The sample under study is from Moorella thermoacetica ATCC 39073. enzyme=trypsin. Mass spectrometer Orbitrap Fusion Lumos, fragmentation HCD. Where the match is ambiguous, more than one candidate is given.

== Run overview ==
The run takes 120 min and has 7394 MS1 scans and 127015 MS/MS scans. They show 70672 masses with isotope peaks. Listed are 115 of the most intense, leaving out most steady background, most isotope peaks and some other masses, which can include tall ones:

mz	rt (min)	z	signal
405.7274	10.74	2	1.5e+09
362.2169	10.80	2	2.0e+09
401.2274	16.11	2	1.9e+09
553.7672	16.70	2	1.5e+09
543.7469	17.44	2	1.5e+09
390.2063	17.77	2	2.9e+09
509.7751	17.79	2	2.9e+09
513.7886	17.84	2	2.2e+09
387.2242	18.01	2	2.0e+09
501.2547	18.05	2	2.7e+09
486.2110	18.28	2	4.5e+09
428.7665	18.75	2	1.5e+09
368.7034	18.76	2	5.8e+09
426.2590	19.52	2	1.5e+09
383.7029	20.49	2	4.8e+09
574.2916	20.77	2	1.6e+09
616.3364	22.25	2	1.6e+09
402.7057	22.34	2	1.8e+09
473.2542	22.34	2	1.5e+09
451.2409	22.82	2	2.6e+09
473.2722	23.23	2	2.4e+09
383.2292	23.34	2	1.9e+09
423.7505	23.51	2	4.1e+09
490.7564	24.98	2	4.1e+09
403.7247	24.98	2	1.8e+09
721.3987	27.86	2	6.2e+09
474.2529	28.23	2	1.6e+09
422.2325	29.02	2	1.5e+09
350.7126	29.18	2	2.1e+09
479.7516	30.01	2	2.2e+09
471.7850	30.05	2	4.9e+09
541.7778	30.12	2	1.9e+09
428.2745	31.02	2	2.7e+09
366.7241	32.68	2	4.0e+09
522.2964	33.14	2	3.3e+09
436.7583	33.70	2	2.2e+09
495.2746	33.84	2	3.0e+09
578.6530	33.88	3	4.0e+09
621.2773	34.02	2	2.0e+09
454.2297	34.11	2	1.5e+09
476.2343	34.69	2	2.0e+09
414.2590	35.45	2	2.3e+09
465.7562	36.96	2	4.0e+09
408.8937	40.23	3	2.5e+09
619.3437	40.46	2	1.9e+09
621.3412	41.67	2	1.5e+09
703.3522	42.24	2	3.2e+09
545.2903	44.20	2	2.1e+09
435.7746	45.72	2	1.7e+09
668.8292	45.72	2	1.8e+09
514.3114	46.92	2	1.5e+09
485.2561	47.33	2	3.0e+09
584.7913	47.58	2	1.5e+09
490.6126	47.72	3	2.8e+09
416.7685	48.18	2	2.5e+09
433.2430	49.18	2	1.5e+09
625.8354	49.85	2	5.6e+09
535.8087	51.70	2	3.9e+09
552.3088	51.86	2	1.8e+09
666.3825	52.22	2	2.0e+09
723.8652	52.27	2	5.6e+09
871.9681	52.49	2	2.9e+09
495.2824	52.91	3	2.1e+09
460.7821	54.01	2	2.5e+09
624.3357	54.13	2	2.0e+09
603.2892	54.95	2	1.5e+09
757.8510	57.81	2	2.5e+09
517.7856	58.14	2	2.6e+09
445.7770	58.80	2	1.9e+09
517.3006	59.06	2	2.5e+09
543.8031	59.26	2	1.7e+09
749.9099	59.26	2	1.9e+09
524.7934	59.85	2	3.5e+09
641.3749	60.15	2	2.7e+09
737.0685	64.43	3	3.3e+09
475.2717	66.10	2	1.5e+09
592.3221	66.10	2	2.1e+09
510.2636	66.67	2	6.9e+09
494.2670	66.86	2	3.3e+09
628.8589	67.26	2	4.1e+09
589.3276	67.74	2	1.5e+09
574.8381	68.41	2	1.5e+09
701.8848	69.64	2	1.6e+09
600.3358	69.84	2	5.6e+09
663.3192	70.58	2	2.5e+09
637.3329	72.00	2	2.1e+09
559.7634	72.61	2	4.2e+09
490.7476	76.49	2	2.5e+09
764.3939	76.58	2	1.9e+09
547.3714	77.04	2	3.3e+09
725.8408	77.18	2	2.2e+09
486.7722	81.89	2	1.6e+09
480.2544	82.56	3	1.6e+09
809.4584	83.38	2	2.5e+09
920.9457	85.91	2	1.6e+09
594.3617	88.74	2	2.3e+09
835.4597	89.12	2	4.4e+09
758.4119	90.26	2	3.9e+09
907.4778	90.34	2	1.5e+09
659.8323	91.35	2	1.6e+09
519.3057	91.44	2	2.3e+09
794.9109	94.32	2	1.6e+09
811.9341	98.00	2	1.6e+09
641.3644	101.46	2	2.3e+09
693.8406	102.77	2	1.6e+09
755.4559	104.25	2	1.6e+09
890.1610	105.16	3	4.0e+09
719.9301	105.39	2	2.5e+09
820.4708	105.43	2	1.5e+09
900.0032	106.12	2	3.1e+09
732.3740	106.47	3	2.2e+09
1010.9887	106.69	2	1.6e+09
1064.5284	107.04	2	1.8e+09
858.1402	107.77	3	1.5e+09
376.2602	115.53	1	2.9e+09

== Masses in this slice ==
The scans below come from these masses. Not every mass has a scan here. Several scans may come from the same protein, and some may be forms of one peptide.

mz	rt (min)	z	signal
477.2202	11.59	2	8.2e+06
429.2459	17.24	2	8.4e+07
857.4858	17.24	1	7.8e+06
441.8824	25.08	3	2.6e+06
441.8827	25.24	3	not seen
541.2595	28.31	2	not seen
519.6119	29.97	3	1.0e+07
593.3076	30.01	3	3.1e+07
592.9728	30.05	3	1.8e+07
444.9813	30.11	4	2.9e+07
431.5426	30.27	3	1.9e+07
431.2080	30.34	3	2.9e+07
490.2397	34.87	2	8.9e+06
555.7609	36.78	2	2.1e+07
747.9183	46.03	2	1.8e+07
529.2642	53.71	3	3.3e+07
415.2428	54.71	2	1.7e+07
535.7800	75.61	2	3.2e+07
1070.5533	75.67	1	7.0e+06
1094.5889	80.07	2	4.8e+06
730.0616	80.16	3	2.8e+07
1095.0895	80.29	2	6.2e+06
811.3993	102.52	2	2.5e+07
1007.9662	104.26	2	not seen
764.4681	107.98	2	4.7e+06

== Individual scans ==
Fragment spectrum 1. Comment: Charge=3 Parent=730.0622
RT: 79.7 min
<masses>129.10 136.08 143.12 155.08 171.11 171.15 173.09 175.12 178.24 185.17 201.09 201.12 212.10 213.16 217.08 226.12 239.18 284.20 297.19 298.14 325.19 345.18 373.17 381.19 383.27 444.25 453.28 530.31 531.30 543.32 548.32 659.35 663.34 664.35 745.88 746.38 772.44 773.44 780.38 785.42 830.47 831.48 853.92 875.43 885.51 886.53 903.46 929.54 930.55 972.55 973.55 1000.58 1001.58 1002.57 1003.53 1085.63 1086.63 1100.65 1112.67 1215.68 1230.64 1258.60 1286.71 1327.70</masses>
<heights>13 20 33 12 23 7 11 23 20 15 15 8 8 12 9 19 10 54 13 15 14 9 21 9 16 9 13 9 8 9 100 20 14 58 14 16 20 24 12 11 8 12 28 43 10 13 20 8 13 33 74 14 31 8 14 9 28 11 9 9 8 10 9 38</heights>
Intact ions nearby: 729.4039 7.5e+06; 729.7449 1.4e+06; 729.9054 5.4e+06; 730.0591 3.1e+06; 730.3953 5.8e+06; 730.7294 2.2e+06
Annotation: 548.32 y4 | 664.35 y12 2+ | 284.20 b3 | 875.43 y7 | 1327.70 y12 | 143.12 a2 | 853.92 y15 2+ | 171.11 b2 | 175.12 y1 | 136.08 Y immonium | 903.46 y16 2+ | 383.27 b4 | 746.38 y13 2+ isotope | 185.17 internal LV-CO | 745.88 y13 2+ | 663.34 y5 | 325.19 internal PGGL | 453.28 internal PGGLK | 155.08 internal PG | 213.16 internal LV | 217.08 internal SE | 1230.64 y11 | 212.10 internal PGG
Plausible peptides:
#1 GILVVSEYPGGLKPDDPIYR: confident, 99%
Apparently also in the isolation window: ATAEISLIENLQR/2 at m/z 729.40, with 173.09 b2 | 373.17 b4 | 530.31 y4 | 659.35 y5 | 772.44 y6 | 885.51 y7 | 972.55 y8 | 1085.63 y9

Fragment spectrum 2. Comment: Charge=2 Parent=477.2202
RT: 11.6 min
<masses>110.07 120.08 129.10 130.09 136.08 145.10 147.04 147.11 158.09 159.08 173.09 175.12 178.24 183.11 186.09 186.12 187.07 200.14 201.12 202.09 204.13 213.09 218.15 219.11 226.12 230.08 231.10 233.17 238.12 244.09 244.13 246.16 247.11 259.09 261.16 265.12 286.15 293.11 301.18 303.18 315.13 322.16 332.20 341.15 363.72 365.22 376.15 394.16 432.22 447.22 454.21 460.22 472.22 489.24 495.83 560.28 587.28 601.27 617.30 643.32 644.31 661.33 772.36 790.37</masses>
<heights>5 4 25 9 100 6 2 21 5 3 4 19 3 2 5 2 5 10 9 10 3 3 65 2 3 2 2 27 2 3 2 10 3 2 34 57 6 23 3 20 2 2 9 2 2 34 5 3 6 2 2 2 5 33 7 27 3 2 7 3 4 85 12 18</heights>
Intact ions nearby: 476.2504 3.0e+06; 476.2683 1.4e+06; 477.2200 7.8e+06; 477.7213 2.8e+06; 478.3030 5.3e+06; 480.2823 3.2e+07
Annotation: 136.08 Y immonium | 661.33 y7 | 265.12 a2 | 489.24 y5 | 560.28 y6 | 293.11 b2 | 303.18 y3 | 175.12 y1 | 790.37 y8 | 772.36 y8-H2O | 246.16 y2 | 286.15 y3-NH3 | 432.22 y4 | 145.10 internal TA-CO | 158.09 y1-NH3 | 376.15 b3-H2O | 187.07 internal GE | 472.22 y5-NH3 | 173.09 internal TA | 643.32 y7-H2O | 213.09 internal ET-H2O | 159.08 internal GE-CO | 394.16 b3 | 244.09 internal GEG | 231.10 internal ET | 315.13 internal AGEG | 322.16 y7-H2O 2+
Plausible peptides:
#1 YETAGEGAR: confident, 99%

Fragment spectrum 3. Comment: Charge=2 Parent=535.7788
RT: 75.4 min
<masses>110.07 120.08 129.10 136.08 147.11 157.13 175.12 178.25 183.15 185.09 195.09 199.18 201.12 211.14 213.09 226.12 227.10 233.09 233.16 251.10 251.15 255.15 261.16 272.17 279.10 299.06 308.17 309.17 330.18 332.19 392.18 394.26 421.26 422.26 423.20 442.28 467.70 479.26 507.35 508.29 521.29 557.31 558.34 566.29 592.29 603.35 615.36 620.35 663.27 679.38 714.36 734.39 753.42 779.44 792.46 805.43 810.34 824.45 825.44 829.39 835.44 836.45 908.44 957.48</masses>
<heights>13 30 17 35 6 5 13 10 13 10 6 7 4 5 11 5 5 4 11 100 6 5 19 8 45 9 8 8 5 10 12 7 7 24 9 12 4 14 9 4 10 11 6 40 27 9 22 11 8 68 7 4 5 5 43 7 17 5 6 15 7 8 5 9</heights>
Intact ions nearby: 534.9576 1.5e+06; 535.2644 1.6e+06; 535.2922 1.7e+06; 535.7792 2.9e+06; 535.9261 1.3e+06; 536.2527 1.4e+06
Annotation: 251.10 a2 | 679.38 y6 | 279.10 b2 | 792.46 y7 | 566.29 y5 | 136.08 Y immonium | 120.08 F immonium | 261.16 y2 | 129.10 y1-H2O | 479.26 y4 | 392.18 b3 | 332.19 y3 | 147.11 y1 | 201.12 internal LS
Plausible peptides:
#1 DYILSFANK: confident, 99%
Apparently also in the isolation window: HGGIVGVFGYGGGVIGR/3 at m/z 534.62, with 175.12 y1 | 195.09 b2 | 521.29 b6 | 558.34 y6 | 615.36 y7 | 620.35 b7 | 824.45 b9 | 835.44 y9

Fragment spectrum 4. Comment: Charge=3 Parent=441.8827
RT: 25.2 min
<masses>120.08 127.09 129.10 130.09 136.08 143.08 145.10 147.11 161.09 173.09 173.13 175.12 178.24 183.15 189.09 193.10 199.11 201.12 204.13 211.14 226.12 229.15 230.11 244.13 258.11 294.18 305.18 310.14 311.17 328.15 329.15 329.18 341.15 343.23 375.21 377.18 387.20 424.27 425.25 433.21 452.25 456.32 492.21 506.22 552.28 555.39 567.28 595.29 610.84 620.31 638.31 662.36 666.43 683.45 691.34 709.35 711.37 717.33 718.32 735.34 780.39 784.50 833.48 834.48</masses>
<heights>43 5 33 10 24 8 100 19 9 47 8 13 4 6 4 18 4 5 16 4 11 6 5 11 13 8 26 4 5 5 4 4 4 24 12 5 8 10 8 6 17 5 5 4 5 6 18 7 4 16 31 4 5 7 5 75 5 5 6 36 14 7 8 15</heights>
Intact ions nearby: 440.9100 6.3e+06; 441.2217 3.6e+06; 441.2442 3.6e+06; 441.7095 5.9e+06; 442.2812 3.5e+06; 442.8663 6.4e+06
Annotation: 120.08 F immonium | 136.08 Y immonium | 193.10 a2 | 175.12 y1 | 387.20 y3 | 552.28 y9 2+ | 662.36 y5
Plausible peptides:
#1 GYPDQTFKPDR: tentative, 55%

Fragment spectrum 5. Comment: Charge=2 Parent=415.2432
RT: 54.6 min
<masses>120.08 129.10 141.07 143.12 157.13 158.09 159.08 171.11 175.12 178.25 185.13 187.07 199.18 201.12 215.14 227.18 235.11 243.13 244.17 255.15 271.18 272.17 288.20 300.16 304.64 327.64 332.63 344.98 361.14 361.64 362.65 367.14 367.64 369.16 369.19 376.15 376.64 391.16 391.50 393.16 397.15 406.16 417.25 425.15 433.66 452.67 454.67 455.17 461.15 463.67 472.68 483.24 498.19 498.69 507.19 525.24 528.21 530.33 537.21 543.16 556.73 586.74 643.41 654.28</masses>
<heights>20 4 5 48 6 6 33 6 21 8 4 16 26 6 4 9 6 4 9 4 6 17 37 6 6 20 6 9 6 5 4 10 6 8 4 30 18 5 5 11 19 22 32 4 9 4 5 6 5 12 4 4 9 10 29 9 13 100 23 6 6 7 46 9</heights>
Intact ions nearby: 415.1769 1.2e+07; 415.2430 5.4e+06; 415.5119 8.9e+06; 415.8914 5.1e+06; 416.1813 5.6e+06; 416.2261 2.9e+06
Annotation: 530.33 y4 | 643.41 y5 | 288.20 y2 | 159.08 a2 | 417.25 y3 | 175.12 y1 | 187.07 b2 | 158.09 y1-NH3 | 271.18 y2-NH3 | 300.16 b3
Plausible peptides:
#1 DAILELR: confident, 98%

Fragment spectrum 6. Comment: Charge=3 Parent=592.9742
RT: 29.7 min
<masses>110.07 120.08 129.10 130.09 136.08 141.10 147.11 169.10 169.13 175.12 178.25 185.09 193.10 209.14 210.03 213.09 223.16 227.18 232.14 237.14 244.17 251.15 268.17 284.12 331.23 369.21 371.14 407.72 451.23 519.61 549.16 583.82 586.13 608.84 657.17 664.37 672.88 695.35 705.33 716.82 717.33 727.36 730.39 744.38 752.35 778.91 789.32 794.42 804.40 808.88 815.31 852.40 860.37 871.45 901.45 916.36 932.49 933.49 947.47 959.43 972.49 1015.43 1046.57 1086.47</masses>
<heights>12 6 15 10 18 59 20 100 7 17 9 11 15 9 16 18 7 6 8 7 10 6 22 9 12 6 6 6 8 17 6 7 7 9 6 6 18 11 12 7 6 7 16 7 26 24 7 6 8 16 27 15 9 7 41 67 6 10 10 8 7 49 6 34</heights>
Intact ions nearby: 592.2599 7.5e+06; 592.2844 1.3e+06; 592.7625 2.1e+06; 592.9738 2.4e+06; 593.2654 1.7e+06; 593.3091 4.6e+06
Annotation: 778.91 y13 2+ | 136.08 Y immonium | 672.88 y11 2+ | 519.61 y13 3+ | 175.12 y1 | 730.39 y12 2+ | 193.10 a2 | 608.84 y10 2+ | 120.08 F immonium
Plausible peptides:
#1 GYPDQTFKPDRPISR: fairly confident, 90%

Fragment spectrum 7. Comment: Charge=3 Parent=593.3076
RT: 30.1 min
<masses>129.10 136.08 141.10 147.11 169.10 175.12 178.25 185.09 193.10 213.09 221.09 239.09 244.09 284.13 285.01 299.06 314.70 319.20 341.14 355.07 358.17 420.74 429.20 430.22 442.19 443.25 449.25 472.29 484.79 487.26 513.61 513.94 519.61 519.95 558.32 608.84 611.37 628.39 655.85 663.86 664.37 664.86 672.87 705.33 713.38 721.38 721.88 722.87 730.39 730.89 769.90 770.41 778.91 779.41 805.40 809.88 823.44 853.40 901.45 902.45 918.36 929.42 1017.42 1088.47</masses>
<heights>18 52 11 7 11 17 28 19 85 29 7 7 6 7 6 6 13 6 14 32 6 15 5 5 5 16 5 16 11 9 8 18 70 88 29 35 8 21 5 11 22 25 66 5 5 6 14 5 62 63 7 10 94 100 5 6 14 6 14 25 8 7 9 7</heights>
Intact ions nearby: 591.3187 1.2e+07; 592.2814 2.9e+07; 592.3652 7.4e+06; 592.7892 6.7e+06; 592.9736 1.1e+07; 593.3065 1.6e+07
Annotation: 779.41 y13 2+ isotope | 778.91 y13 2+ | 519.95 y13 3+ isotope | 193.10 a2 | 519.61 y13 3+ | 672.87 y11 2+ | 730.89 y12 2+ isotope | 730.39 y12 2+ | 136.08 Y immonium | 608.84 y10 2+ | 213.09 internal PD | 558.32 y9 2+ | 664.86 y11-NH3 2+ isotope | 664.37 y11-NH3 2+ | 628.39 y5 | 185.09 internal PD-CO | 175.12 y1 | 472.29 y4 | 420.74 y7 2+ | 823.44 y7-NH3 | 721.88 y12-NH3 2+ | 341.14 internal PDQ | 314.70 y5 2+ | 484.79 y8 2+ | 663.86 y11-H2O 2+ | 770.41 y13-NH3 2+ | 487.26 y12 3+ | 611.37 y5-NH3 | 221.09 b2 | 244.09 internal DQ | 721.38 y12-H2O 2+ | 442.19 internal PDQT
Plausible peptides:
#1 GYPDQTFKPDRPISR selected as M+1: confident, 99%

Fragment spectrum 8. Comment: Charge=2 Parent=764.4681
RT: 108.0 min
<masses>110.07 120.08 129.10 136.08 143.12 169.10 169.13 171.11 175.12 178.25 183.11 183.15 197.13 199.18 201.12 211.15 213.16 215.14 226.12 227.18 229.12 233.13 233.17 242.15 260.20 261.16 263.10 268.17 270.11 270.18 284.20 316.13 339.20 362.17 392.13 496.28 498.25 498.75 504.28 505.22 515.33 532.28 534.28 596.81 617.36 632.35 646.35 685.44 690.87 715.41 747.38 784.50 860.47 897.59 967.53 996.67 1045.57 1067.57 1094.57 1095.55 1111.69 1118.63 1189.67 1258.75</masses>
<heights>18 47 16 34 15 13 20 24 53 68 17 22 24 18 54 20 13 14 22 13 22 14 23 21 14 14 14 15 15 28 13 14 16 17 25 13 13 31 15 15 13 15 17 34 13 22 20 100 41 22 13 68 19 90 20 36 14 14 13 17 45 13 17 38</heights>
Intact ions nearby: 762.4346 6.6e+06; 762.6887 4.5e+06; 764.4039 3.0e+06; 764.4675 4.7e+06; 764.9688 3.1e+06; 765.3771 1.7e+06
Annotation: 685.44 y6 | 897.59 y8 | 784.50 y7 | 175.12 y1 | 120.08 F immonium | 1111.69 y10 | 1258.75 y11 | 996.67 y9 | 270.18 b3 | 171.11 b2 | 362.17 internal VFD | 532.28 b5 | 143.12 a2 | 515.33 y4
Plausible peptides:
#1 LGVFDVLVGINLLR: confident, 99%

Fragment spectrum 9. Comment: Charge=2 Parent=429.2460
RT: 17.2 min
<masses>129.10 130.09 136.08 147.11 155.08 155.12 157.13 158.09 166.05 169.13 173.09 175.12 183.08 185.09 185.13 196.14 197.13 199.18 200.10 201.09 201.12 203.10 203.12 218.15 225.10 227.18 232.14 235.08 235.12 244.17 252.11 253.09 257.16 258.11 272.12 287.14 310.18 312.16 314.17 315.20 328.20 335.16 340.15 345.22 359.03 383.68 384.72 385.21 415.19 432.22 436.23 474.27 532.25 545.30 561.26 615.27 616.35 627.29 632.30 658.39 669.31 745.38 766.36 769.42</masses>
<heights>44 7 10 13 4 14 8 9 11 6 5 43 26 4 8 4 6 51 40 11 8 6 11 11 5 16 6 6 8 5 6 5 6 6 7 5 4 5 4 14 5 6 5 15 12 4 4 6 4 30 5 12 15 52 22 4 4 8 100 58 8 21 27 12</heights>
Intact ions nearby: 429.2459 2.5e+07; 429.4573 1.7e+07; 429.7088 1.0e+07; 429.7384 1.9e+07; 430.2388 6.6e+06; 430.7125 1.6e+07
Annotation: 658.39 y6 | 545.30 y5 | 175.12 y1 | 200.10 b2 | 183.08 b2-NH3 | 345.22 y3 | 474.27 y4 | 769.42 y7-NH3 | 158.09 y1-NH3 | 272.12 internal AEA | 257.16 y2-NH3 | 385.21 y7-NH3 2+ | 328.20 y3-NH3 | 314.17 internal IAE | 384.72 y7-H2O 2+
Plausible peptides:
#1 AQIAEAVR: confident, 99%

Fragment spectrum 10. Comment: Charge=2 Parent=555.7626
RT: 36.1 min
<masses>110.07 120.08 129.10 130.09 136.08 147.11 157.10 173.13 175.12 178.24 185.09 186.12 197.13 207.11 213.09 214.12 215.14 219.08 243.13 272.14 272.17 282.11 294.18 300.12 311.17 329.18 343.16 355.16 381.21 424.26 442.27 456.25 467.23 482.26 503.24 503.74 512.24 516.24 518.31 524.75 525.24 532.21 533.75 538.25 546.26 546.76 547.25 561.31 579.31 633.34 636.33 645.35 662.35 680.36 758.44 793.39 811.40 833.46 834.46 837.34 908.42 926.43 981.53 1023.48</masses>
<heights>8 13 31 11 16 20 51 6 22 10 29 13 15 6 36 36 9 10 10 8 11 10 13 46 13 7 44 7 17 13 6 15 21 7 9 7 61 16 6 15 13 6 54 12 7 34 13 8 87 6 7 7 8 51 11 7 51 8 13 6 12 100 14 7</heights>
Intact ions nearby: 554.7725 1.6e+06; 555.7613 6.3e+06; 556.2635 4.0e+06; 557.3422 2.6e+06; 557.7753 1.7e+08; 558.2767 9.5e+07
Annotation: 926.43 y8 | 579.31 y5 | 512.24 y9 2+ | 157.10 a2 | 680.36 y6 | 811.40 y7 | 300.12 b3 | 213.09 internal PD | 546.76 precursor-H2O 2+ | 129.10 y1-H2O | 185.09 b2 | 147.11 y1 | 381.21 y3 | 120.08 F immonium | 547.25 precursor-NH3 2+ | 294.18 y2 | 908.42 y8-H2O | 130.09 y1-NH3 | 282.11 b3-H2O | 503.24 y9-H2O 2+ | 662.35 y6-H2O | 561.31 y5-H2O | 482.26 y4 | 1023.48 y9 | 793.39 y7-H2O
Plausible peptides:
#1 SPDMTPTSFK: confident, 99%

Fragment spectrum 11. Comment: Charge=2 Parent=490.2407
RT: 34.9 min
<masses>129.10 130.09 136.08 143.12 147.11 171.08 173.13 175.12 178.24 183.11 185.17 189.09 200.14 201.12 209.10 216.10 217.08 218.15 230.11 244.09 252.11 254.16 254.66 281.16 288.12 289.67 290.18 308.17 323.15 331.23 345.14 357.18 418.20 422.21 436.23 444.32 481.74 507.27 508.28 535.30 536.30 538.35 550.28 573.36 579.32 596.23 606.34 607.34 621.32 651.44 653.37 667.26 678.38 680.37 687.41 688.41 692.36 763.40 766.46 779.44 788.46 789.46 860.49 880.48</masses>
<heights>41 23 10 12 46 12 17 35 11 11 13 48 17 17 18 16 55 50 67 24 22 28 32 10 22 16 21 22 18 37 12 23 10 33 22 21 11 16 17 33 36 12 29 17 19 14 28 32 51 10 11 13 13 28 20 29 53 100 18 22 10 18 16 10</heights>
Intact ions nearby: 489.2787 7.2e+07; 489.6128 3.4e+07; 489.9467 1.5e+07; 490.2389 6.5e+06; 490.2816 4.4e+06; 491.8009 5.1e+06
Annotation: 763.40 y7 | 217.08 b2 | 692.36 y6 | 621.32 y5 | 189.09 a2 | 175.12 y1 | 550.28 y4 | 288.12 b3
Plausible peptides:
#1 SEAAAMMIR: confident, 99%
Apparently also in the isolation window: VAHNLAATNELLAK/3 at m/z 488.94, with 147.11 y1 | 218.15 y2 | 308.17 b3 | 331.23 y3 | 422.21 b4 | 444.32 y4 | 535.30 b5 | 573.36 y5 | 606.34 b6 | 687.41 y6

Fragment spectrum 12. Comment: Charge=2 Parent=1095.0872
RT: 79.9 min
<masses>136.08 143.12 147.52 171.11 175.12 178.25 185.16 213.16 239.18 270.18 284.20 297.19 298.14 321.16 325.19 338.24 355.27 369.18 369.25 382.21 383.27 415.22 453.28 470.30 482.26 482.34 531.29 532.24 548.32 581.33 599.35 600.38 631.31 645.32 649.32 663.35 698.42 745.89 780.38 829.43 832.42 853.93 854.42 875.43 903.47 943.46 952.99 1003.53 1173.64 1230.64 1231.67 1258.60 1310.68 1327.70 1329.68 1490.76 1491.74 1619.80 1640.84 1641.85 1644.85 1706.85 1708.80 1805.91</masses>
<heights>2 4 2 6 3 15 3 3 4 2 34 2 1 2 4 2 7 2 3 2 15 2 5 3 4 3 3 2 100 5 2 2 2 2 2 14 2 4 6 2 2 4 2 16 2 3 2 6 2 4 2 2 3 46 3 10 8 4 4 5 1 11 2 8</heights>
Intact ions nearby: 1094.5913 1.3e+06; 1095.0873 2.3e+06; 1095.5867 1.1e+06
Annotation: 548.32 y4 | 1327.70 y12 | 284.20 b3 | 875.43 y7 | 383.27 b4 | 663.35 y5 | 1706.85 y15 | 1490.76 y13 | 1805.91 y16 | 355.27 a4 | 171.11 b2 | 1003.53 y8 | 453.28 internal PGGLK | 1641.85 b16 isotope | 143.12 a2 | 325.19 internal PGGL | 1640.84 b16 | 1230.64 y11 | 745.89 y13 2+ | 1619.80 y14 | 853.93 y15 2+ | 482.34 b5 | 213.16 internal LV | 1310.68 y12-NH3 | 531.29 y4-NH3 | 175.12 y1 | 185.16 internal LV-CO | 903.47 y16 2+ | 321.16 y2-NH3 | 952.99 y17 2+ | 136.08 Y immonium | 698.42 b7 | 415.22 internal VVSE
Plausible peptides:
#1 GILVVSEYPGGLKPDDPIYR selected as M+1: confident, 99%

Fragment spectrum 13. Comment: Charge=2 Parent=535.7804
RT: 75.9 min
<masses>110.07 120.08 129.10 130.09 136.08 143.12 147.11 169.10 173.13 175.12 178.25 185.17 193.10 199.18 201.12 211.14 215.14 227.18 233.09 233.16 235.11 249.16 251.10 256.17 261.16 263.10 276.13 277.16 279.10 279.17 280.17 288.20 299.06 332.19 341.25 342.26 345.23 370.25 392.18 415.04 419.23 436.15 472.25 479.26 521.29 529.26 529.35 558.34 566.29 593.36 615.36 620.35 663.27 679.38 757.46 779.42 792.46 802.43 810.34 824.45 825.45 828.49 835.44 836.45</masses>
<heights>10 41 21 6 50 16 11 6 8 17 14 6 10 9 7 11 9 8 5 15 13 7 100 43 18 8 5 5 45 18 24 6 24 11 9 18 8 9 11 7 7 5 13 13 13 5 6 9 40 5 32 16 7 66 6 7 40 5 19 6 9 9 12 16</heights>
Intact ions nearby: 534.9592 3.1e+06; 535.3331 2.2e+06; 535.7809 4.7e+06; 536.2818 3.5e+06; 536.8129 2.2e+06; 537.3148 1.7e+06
The same precursor as scan 3. Shared peaks include that scan's b3, y1, y2, y3, y4, y5, y6 and y7.
Annotation: 251.10 a2 | 679.38 y6 | 136.08 Y immonium | 279.10 b2 | 120.08 F immonium | 566.29 y5 | 792.46 y7 | 129.10 y1-H2O | 261.16 y2 | 235.11 internal SF | 479.26 y4 | 147.11 y1 | 332.19 y3 | 392.18 b3 | 199.18 internal IL-CO | 227.18 internal IL | 173.13 internal LS-CO | 419.23 internal LSFA | 201.12 internal LS | 249.16 internal YI-CO | 130.09 y1-NH3 | 277.16 internal YI
Plausible peptides:
#1 DYILSFANK: confident, 99%
Apparently also in the isolation window: HGGIVGVFGYGGGVIGR/3 at m/z 534.62, with 175.12 y1 | 345.23 y3 | 558.34 y6 | 615.36 y7 | 620.35 b7 | 824.45 b9 | 835.44 y9

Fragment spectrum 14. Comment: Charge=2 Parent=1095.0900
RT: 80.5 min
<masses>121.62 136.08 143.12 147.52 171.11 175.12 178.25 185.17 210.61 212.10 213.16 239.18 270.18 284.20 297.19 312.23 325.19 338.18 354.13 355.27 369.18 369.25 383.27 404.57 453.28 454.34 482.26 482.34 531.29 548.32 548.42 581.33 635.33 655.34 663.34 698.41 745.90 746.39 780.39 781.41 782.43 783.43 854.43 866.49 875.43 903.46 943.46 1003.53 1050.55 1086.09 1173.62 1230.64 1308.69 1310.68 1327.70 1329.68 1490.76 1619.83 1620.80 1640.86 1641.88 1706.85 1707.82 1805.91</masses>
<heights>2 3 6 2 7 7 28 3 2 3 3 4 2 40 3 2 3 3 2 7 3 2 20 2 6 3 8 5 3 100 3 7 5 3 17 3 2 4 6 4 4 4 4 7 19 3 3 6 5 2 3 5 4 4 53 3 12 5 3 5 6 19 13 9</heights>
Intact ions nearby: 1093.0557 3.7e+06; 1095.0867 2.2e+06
Annotation: 548.32 y4 | 1327.70 y12 | 284.20 b3 | 383.27 b4 | 875.43 y7 | 1706.85 y15 | 663.34 y5 | 1490.76 y13 | 1805.91 y16 | 355.27 a4 | 175.12 y1 | 171.11 b2 | 453.28 internal PGGLK | 1003.53 y8 | 1641.88 b16 isotope | 143.12 a2 | 1230.64 y11 | 1640.86 b16 | 1619.83 y14 | 482.34 b5 | 1310.68 y12-NH3 | 213.16 internal LV | 454.34 a5 | 325.19 internal PGGL | 1173.62 y10 | 655.34 y12-H2O 2+ | 136.08 Y immonium | 531.29 y4-NH3 | 698.41 b7 | 185.17 internal LV-CO | 903.46 y16 2+ | 338.18 y2 | 212.10 internal PGG | 1086.09 precursor-NH3 2+ | 312.23 internal LVV
Plausible peptides:
#1 GILVVSEYPGGLKPDDPIYR selected as M+1: confident, 99%

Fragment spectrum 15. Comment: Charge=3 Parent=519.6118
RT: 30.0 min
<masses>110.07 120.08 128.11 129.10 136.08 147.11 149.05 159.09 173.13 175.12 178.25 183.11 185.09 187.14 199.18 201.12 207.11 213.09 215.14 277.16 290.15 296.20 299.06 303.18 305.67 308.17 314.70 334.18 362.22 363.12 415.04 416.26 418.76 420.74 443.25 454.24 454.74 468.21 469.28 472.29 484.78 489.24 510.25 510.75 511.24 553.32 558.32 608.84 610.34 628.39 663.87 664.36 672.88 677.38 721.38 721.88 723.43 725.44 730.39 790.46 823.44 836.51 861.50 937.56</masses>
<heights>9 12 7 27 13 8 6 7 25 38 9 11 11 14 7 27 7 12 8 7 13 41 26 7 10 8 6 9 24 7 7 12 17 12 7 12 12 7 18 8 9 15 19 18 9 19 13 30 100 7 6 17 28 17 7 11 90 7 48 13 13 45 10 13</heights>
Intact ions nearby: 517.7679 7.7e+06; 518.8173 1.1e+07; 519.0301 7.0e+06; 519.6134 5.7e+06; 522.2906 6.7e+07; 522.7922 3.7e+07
Against scan 6, the neutral mass is about 220.09 Da lighter. The peaks in common include scan 6's y1, y10 2+, y11 2+ and y12 2+.
Annotation: 730.39 y12 2+ | 175.12 y1 | 608.84 y10 2+ | 672.88 y11 2+ | 664.36 y11-NH3 2+ | 558.32 y9 2+ | 823.44 y7-NH3 | 420.74 y7 2+ | 120.08 F immonium | 213.09 b2 | 721.88 y12-NH3 2+ | 185.09 a2 | 484.78 y8 2+ | 472.29 y4 | 721.38 y12-H2O 2+ | 628.39 y5 | 663.87 y11-H2O 2+ | 314.70 y5 2+
Plausible peptides:
#1 PDQTFKPDRPISR: confident, 99%

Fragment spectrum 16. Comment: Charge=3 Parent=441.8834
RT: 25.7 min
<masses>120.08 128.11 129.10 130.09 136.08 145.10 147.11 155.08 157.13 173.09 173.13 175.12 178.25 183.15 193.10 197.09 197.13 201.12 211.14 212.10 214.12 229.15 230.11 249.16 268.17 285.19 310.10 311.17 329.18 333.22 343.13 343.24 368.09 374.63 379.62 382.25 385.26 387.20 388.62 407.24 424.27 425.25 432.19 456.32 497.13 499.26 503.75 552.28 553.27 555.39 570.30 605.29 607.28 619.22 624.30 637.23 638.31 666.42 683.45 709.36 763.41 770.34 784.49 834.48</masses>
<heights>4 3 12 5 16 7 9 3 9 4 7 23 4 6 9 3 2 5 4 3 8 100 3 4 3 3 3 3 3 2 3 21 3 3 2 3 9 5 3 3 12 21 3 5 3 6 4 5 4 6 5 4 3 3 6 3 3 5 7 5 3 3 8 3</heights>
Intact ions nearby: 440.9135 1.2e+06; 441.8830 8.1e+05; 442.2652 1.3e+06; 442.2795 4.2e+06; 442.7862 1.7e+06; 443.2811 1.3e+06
Relative to scan 6, this peptide measures about 453.27 Da lighter. Shared peaks include that scan's y1. Moved by the same mass, divided by the ion's charge: that scan's y12 2+ to 503.75 (y8 2+ here), y13 2+ to 552.28 (y9 2+ here).
Annotation: 175.12 y1 | 136.08 Y immonium | 193.10 a2 | 552.28 y9 2+ | 387.20 y3 | 120.08 F immonium | 503.75 y8 2+ | 763.41 y6
Plausible peptides:
#1 GYPDQTFKPDR: leaning, 65%

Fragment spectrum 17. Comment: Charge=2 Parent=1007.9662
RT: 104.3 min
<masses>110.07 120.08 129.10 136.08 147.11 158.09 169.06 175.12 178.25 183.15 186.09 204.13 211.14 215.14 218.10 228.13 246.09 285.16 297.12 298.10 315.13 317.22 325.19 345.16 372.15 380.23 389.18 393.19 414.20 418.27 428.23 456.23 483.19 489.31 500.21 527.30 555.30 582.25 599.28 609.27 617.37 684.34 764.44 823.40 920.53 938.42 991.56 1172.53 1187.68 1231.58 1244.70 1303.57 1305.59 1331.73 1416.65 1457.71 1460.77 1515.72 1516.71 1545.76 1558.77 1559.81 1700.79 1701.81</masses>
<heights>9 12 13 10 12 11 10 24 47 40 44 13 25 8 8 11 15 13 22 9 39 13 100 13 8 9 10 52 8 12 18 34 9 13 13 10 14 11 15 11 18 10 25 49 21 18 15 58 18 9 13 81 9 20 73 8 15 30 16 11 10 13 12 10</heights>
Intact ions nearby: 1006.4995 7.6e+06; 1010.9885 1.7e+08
Annotation: 1303.57 y11 | 1416.65 y12 | 1172.53 y10 | 393.19 y3 | 823.40 y7 | 186.09 b2 | 315.13 b3 | 1515.72 y13 | 175.12 y1 | 297.12 b3-H2O | 938.42 y8 | 599.28 b6 | 500.21 b5 | 285.16 internal GQV | 1700.79 y15 | 158.09 a2 | 228.13 internal QV | 582.25 b6-NH3 | 609.27 y5 | 136.08 Y immonium | 169.06 b2-NH3 | 483.19 b5-NH3 | 298.10 b3-NH3 | 215.14 internal TI | 372.15 b4 | 414.20 internal EGQV
Plausible peptides:
#1 NAEGQVIMYADTITDSMR: confident, 99%

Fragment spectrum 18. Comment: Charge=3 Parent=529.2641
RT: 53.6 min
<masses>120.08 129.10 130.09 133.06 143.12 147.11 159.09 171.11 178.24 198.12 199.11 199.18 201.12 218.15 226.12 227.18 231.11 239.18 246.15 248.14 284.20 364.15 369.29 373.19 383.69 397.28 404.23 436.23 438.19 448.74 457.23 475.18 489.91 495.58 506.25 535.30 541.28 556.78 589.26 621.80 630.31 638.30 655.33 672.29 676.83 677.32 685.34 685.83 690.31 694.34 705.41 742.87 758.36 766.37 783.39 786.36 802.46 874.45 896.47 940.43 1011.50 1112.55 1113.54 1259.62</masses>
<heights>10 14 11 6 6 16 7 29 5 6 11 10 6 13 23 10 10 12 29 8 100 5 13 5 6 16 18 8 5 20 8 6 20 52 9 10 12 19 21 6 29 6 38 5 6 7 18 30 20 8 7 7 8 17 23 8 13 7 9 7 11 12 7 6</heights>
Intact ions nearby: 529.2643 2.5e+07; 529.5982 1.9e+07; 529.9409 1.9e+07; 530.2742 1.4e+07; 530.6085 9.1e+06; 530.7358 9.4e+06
Annotation: 495.58 y12 3+ | 655.33 y5 | 685.83 y11-NH3 2+ | 171.11 a2 | 630.31 y10 2+ | 783.39 y6 | 226.12 internal PQ | 589.26 internal PQFTD | 448.74 y7 2+ | 690.31 b6 | 556.78 y9 2+ | 404.23 y3 | 685.34 y11-H2O 2+ | 766.37 y6-NH3 | 147.11 y1 | 129.10 y1-H2O | 218.15 y2 | 1112.55 y9 | 1011.50 y8 | 199.11 b2 | 130.09 y1-NH3 | 120.08 F immonium | 506.25 y8 2+ | 896.47 y7 | 694.34 y11 2+ | 159.09 W immonium | 742.87 y12 2+ | 201.12 y2-NH3 | 638.30 y5-NH3 | 383.69 y6-NH3 2+ | 198.12 internal PQ-CO | 621.80 y10-NH3 2+ | 1259.62 y10 | 373.19 internal PQF | 438.19 internal NHW | 364.15 internal FTD
Plausible peptides:
#1 TPQFTDIQNHWAK: confident, 99%

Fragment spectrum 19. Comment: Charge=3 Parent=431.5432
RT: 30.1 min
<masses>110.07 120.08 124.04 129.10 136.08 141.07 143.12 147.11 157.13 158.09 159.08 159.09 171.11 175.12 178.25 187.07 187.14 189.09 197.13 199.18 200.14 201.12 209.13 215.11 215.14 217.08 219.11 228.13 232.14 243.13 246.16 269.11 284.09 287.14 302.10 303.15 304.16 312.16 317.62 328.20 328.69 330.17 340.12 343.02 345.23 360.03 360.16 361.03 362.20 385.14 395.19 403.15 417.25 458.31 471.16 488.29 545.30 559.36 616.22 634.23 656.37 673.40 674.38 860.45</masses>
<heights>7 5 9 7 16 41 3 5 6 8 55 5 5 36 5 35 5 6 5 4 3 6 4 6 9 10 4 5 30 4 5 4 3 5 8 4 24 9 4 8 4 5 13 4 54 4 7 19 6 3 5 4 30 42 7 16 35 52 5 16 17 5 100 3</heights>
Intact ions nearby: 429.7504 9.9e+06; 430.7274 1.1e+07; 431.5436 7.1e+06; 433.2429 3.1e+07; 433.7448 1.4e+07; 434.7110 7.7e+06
Annotation: 175.12 y1 | 545.30 y5 | 417.25 y3 | 304.16 y2 | 634.23 b5 | 136.08 Y immonium | 488.29 y4 | 340.12 internal HSD | 158.09 y1-NH3 | 110.07 H immonium | 471.16 internal MHSD | 287.14 y2-NH3 | 616.22 b5-H2O | 317.62 b5 2+ | 209.13 y3 2+ | 860.45 y8
Plausible peptides:
#1 YMHSDIGAIER selected as M+1: confident, 99%

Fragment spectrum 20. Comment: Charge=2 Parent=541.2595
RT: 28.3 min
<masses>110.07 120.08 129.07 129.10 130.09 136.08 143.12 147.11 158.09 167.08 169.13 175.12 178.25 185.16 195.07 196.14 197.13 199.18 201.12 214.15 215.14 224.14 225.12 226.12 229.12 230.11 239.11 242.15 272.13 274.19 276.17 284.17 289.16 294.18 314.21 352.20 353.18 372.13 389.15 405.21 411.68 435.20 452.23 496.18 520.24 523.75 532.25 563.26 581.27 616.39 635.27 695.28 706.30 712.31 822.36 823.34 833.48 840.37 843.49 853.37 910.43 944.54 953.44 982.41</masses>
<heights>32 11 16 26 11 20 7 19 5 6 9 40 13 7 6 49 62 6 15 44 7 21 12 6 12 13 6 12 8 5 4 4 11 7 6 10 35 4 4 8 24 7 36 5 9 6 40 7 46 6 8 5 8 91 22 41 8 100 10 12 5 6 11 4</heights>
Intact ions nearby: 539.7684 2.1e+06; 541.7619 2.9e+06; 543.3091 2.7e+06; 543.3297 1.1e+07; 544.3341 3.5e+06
Annotation: 840.37 y6 | 712.31 y5 | 581.27 y4 | 214.15 a2 | 823.34 y6-NH3 | 175.12 y1 | 532.25 precursor-H2O 2+ | 452.23 y3 | 353.18 b3-NH3 | 411.68 y6-H2O 2+ | 822.36 y6-H2O | 224.14 b2-H2O | 136.08 Y immonium | 225.12 b2-NH3 | 242.15 b2 | 289.16 y2 | 352.20 b3-H2O | 272.13 y2-NH3 | 563.26 y4-H2O | 435.20 y3-NH3 | 158.09 y1-NH3 | 695.28 y5-NH3 | 389.15 internal QME
Plausible peptides:
#1 QIQMEYNR: confident, 99%

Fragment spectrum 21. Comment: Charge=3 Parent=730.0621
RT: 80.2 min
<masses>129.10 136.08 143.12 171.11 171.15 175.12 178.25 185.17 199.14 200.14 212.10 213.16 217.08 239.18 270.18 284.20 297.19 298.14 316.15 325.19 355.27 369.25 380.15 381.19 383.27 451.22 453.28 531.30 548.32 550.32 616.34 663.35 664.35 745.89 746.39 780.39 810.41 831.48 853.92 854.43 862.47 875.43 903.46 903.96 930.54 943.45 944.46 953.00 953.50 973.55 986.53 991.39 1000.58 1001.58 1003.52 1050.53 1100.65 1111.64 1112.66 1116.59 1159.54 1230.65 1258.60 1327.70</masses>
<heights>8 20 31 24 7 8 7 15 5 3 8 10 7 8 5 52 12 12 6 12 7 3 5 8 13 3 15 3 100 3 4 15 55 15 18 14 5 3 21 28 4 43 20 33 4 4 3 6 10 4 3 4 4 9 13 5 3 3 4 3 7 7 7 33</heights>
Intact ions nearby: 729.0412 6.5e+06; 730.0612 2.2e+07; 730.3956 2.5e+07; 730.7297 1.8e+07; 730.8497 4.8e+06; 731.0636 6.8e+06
The same precursor as scan 1 and at about the same time. Recurring here: that scan's y5, y7, y11, y12, y12 2+, y13 2+, y15 2+ and y16 2+.
Annotation: 548.32 y4 | 664.35 y12 2+ | 284.20 b3 | 875.43 y7 | 903.96 y16 2+ isotope | 1327.70 y12 | 143.12 a2 | 854.43 y15 2+ isotope | 171.11 b2 | 853.92 y15 2+ | 903.46 y16 2+ | 136.08 Y immonium | 746.39 y13 2+ isotope | 185.17 internal LV-CO | 745.89 y13 2+ | 663.35 y5 | 453.28 internal PGGLK | 383.27 b4 | 1003.52 y8 | 298.14 internal VSE-H2O | 325.19 internal PGGL | 953.50 y17 2+ isotope | 213.16 internal LV | 175.12 y1 | 212.10 internal PGG | 355.27 a4 | 1230.65 y11 | 217.08 internal SE | 171.15 internal VV-CO | 953.00 y17 2+ | 316.15 internal VSE | 810.41 y14 2+ | 199.14 internal VV | 380.15 internal SEY | 531.30 y4-NH3
Plausible peptides:
#1 GILVVSEYPGGLKPDDPIYR: confident, 99%

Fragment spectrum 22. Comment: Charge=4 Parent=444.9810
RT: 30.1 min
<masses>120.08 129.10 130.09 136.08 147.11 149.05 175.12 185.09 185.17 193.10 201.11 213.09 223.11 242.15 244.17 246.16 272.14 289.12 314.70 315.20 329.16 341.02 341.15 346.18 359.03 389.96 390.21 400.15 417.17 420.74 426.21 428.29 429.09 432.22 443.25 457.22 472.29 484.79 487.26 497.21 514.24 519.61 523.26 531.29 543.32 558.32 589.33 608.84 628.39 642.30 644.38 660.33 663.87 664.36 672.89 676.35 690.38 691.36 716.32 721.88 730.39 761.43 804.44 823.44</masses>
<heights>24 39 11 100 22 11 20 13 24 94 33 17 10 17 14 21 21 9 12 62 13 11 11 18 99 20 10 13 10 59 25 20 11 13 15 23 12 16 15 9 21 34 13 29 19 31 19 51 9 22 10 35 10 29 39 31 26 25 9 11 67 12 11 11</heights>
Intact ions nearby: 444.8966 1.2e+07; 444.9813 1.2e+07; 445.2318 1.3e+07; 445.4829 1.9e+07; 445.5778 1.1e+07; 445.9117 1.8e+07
The same neutral mass as scan 6, in a different charge state and at about the same time. The peaks in common include scan 6's y1, y10 2+, y12 2+ and y13 3+.
Annotation: 136.08 Y immonium | 193.10 a2 | 730.39 y12 2+ | 420.74 y7 2+ | 608.84 y10 2+ | 519.61 y13 3+ | 558.32 y9 2+ | 664.36 y11-NH3 2+ | 120.08 F immonium | 175.12 y1 | 389.96 y13 4+ | 213.09 internal PD | 484.79 y8 2+ | 487.26 y12 3+ | 185.09 internal PD-CO | 314.70 y5 2+ | 472.29 y4 | 823.44 y7-NH3 | 341.15 internal PDQ | 721.88 y12-NH3 2+ | 390.21 y13 4+ isotope | 663.87 y11-H2O 2+ | 628.39 y5
Plausible peptides:
#1 GYPDQTFKPDRPISR: confident, 99%
Apparently also in the isolation window: RDGQGQFDLPAK/3 at m/z 444.56, with 147.11 y1 | 272.14 b2 | 315.20 y3 | 329.16 b3 | 428.29 y4 | 457.22 b4 | 514.24 b5 | 543.32 y5 | 642.30 b6 | 690.38 y6

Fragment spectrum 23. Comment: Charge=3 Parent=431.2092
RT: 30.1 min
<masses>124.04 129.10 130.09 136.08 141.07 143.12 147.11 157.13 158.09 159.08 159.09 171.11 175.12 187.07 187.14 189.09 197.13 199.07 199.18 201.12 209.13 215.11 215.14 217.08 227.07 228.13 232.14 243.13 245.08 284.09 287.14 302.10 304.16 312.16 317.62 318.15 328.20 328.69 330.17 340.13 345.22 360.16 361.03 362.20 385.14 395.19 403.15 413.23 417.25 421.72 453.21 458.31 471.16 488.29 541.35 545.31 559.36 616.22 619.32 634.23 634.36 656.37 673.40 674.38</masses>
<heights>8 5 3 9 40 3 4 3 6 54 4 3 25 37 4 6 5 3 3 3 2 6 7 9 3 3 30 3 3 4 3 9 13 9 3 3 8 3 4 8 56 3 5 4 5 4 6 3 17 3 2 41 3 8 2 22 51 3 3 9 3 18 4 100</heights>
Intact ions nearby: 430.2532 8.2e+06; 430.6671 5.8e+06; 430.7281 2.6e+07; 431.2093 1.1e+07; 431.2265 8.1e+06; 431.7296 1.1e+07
Annotation: 175.12 y1 | 545.31 y5 | 417.25 y3 | 304.16 y2 | 634.23 b5 | 136.08 Y immonium | 488.29 y4 | 158.09 y1-NH3 | 287.14 y2-NH3 | 616.22 b5-H2O | 421.72 y8-H2O 2+ | 317.62 b5 2+ | 209.13 y3 2+
Plausible peptides:
#1 YMHSDIGAIER: confident, 99%
Apparently also in the isolation window: GEDTLLGR/2 at m/z 430.73, with 187.07 b2 | 232.14 y2 | 302.10 b3 | 345.22 y3 | 403.15 b4 | 458.31 y4 | 559.36 y5 | 674.38 y6

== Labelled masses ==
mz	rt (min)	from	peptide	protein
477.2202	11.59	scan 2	YETAGEGAR	uvrB
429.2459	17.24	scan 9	AQIAEAVR	SLH domain-containing protein (Q2RKQ5)
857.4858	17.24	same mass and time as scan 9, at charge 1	AQIAEAVR	SLH domain-containing protein (Q2RKQ5)
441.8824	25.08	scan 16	GYPDQTFKPDR (uncertain)	SLH domain-containing protein (Q2RKQ5), if the peptide is right
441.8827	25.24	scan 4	GYPDQTFKPDR (uncertain)	SLH domain-containing protein (Q2RKQ5), if the peptide is right
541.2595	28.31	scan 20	QIQMEYNR	uvrB
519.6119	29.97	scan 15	PDQTFKPDRPISR	SLH domain-containing protein (Q2RKQ5)
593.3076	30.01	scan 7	GYPDQTFKPDRPISR selected as M+1	SLH domain-containing protein (Q2RKQ5)
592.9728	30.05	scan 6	GYPDQTFKPDRPISR	SLH domain-containing protein (Q2RKQ5)
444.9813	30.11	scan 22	GYPDQTFKPDRPISR	SLH domain-containing protein (Q2RKQ5)
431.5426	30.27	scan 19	YMHSDIGAIER selected as M+1	uvrB
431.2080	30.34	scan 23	YMHSDIGAIER	uvrB
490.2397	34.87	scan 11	SEAAAMMIR	SLH domain-containing protein (Q2RKQ5)
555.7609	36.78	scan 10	SPDMTPTSFK	SLH domain-containing protein (Q2RKQ5)
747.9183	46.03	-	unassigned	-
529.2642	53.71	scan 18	TPQFTDIQNHWAK	SLH domain-containing protein (Q2RKQ5)
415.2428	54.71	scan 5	DAILELR	uvrB
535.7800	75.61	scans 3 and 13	DYILSFANK	SLH domain-containing protein (Q2RKQ5)
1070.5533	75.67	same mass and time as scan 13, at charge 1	DYILSFANK	SLH domain-containing protein (Q2RKQ5)
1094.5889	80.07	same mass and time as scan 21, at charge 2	GILVVSEYPGGLKPDDPIYR	SLH domain-containing protein (Q2RKQ5)
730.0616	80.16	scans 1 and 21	GILVVSEYPGGLKPDDPIYR	SLH domain-containing protein (Q2RKQ5)
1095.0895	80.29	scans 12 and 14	GILVVSEYPGGLKPDDPIYR selected as M+1	SLH domain-containing protein (Q2RKQ5)
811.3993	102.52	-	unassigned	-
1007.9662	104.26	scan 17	NAEGQVIMYADTITDSMR	uvrB
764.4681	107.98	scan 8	LGVFDVLVGINLLR	uvrB

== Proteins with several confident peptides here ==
- Scans 1, 3, 6, 7, 9, 10, 11, 12, 13, 14, 15, 18, 21 and 22: 8 peptides of SLH domain-containing protein (Moth_0656, Q2RKQ5). These scans cover residues 26-47, 52-66, 100-107, 109-137 and 142-151 of its 660 residues. Scans 4 and 16 may belong here too.
- Scans 2, 5, 8, 17, 19, 20 and 23: 6 peptides of UvrABC system protein B (uvrB, Q2RLV3). These scans cover residues 473-483, 492-505, 543-560, 571-578, 607-615 and 653-659 of its 663 residues.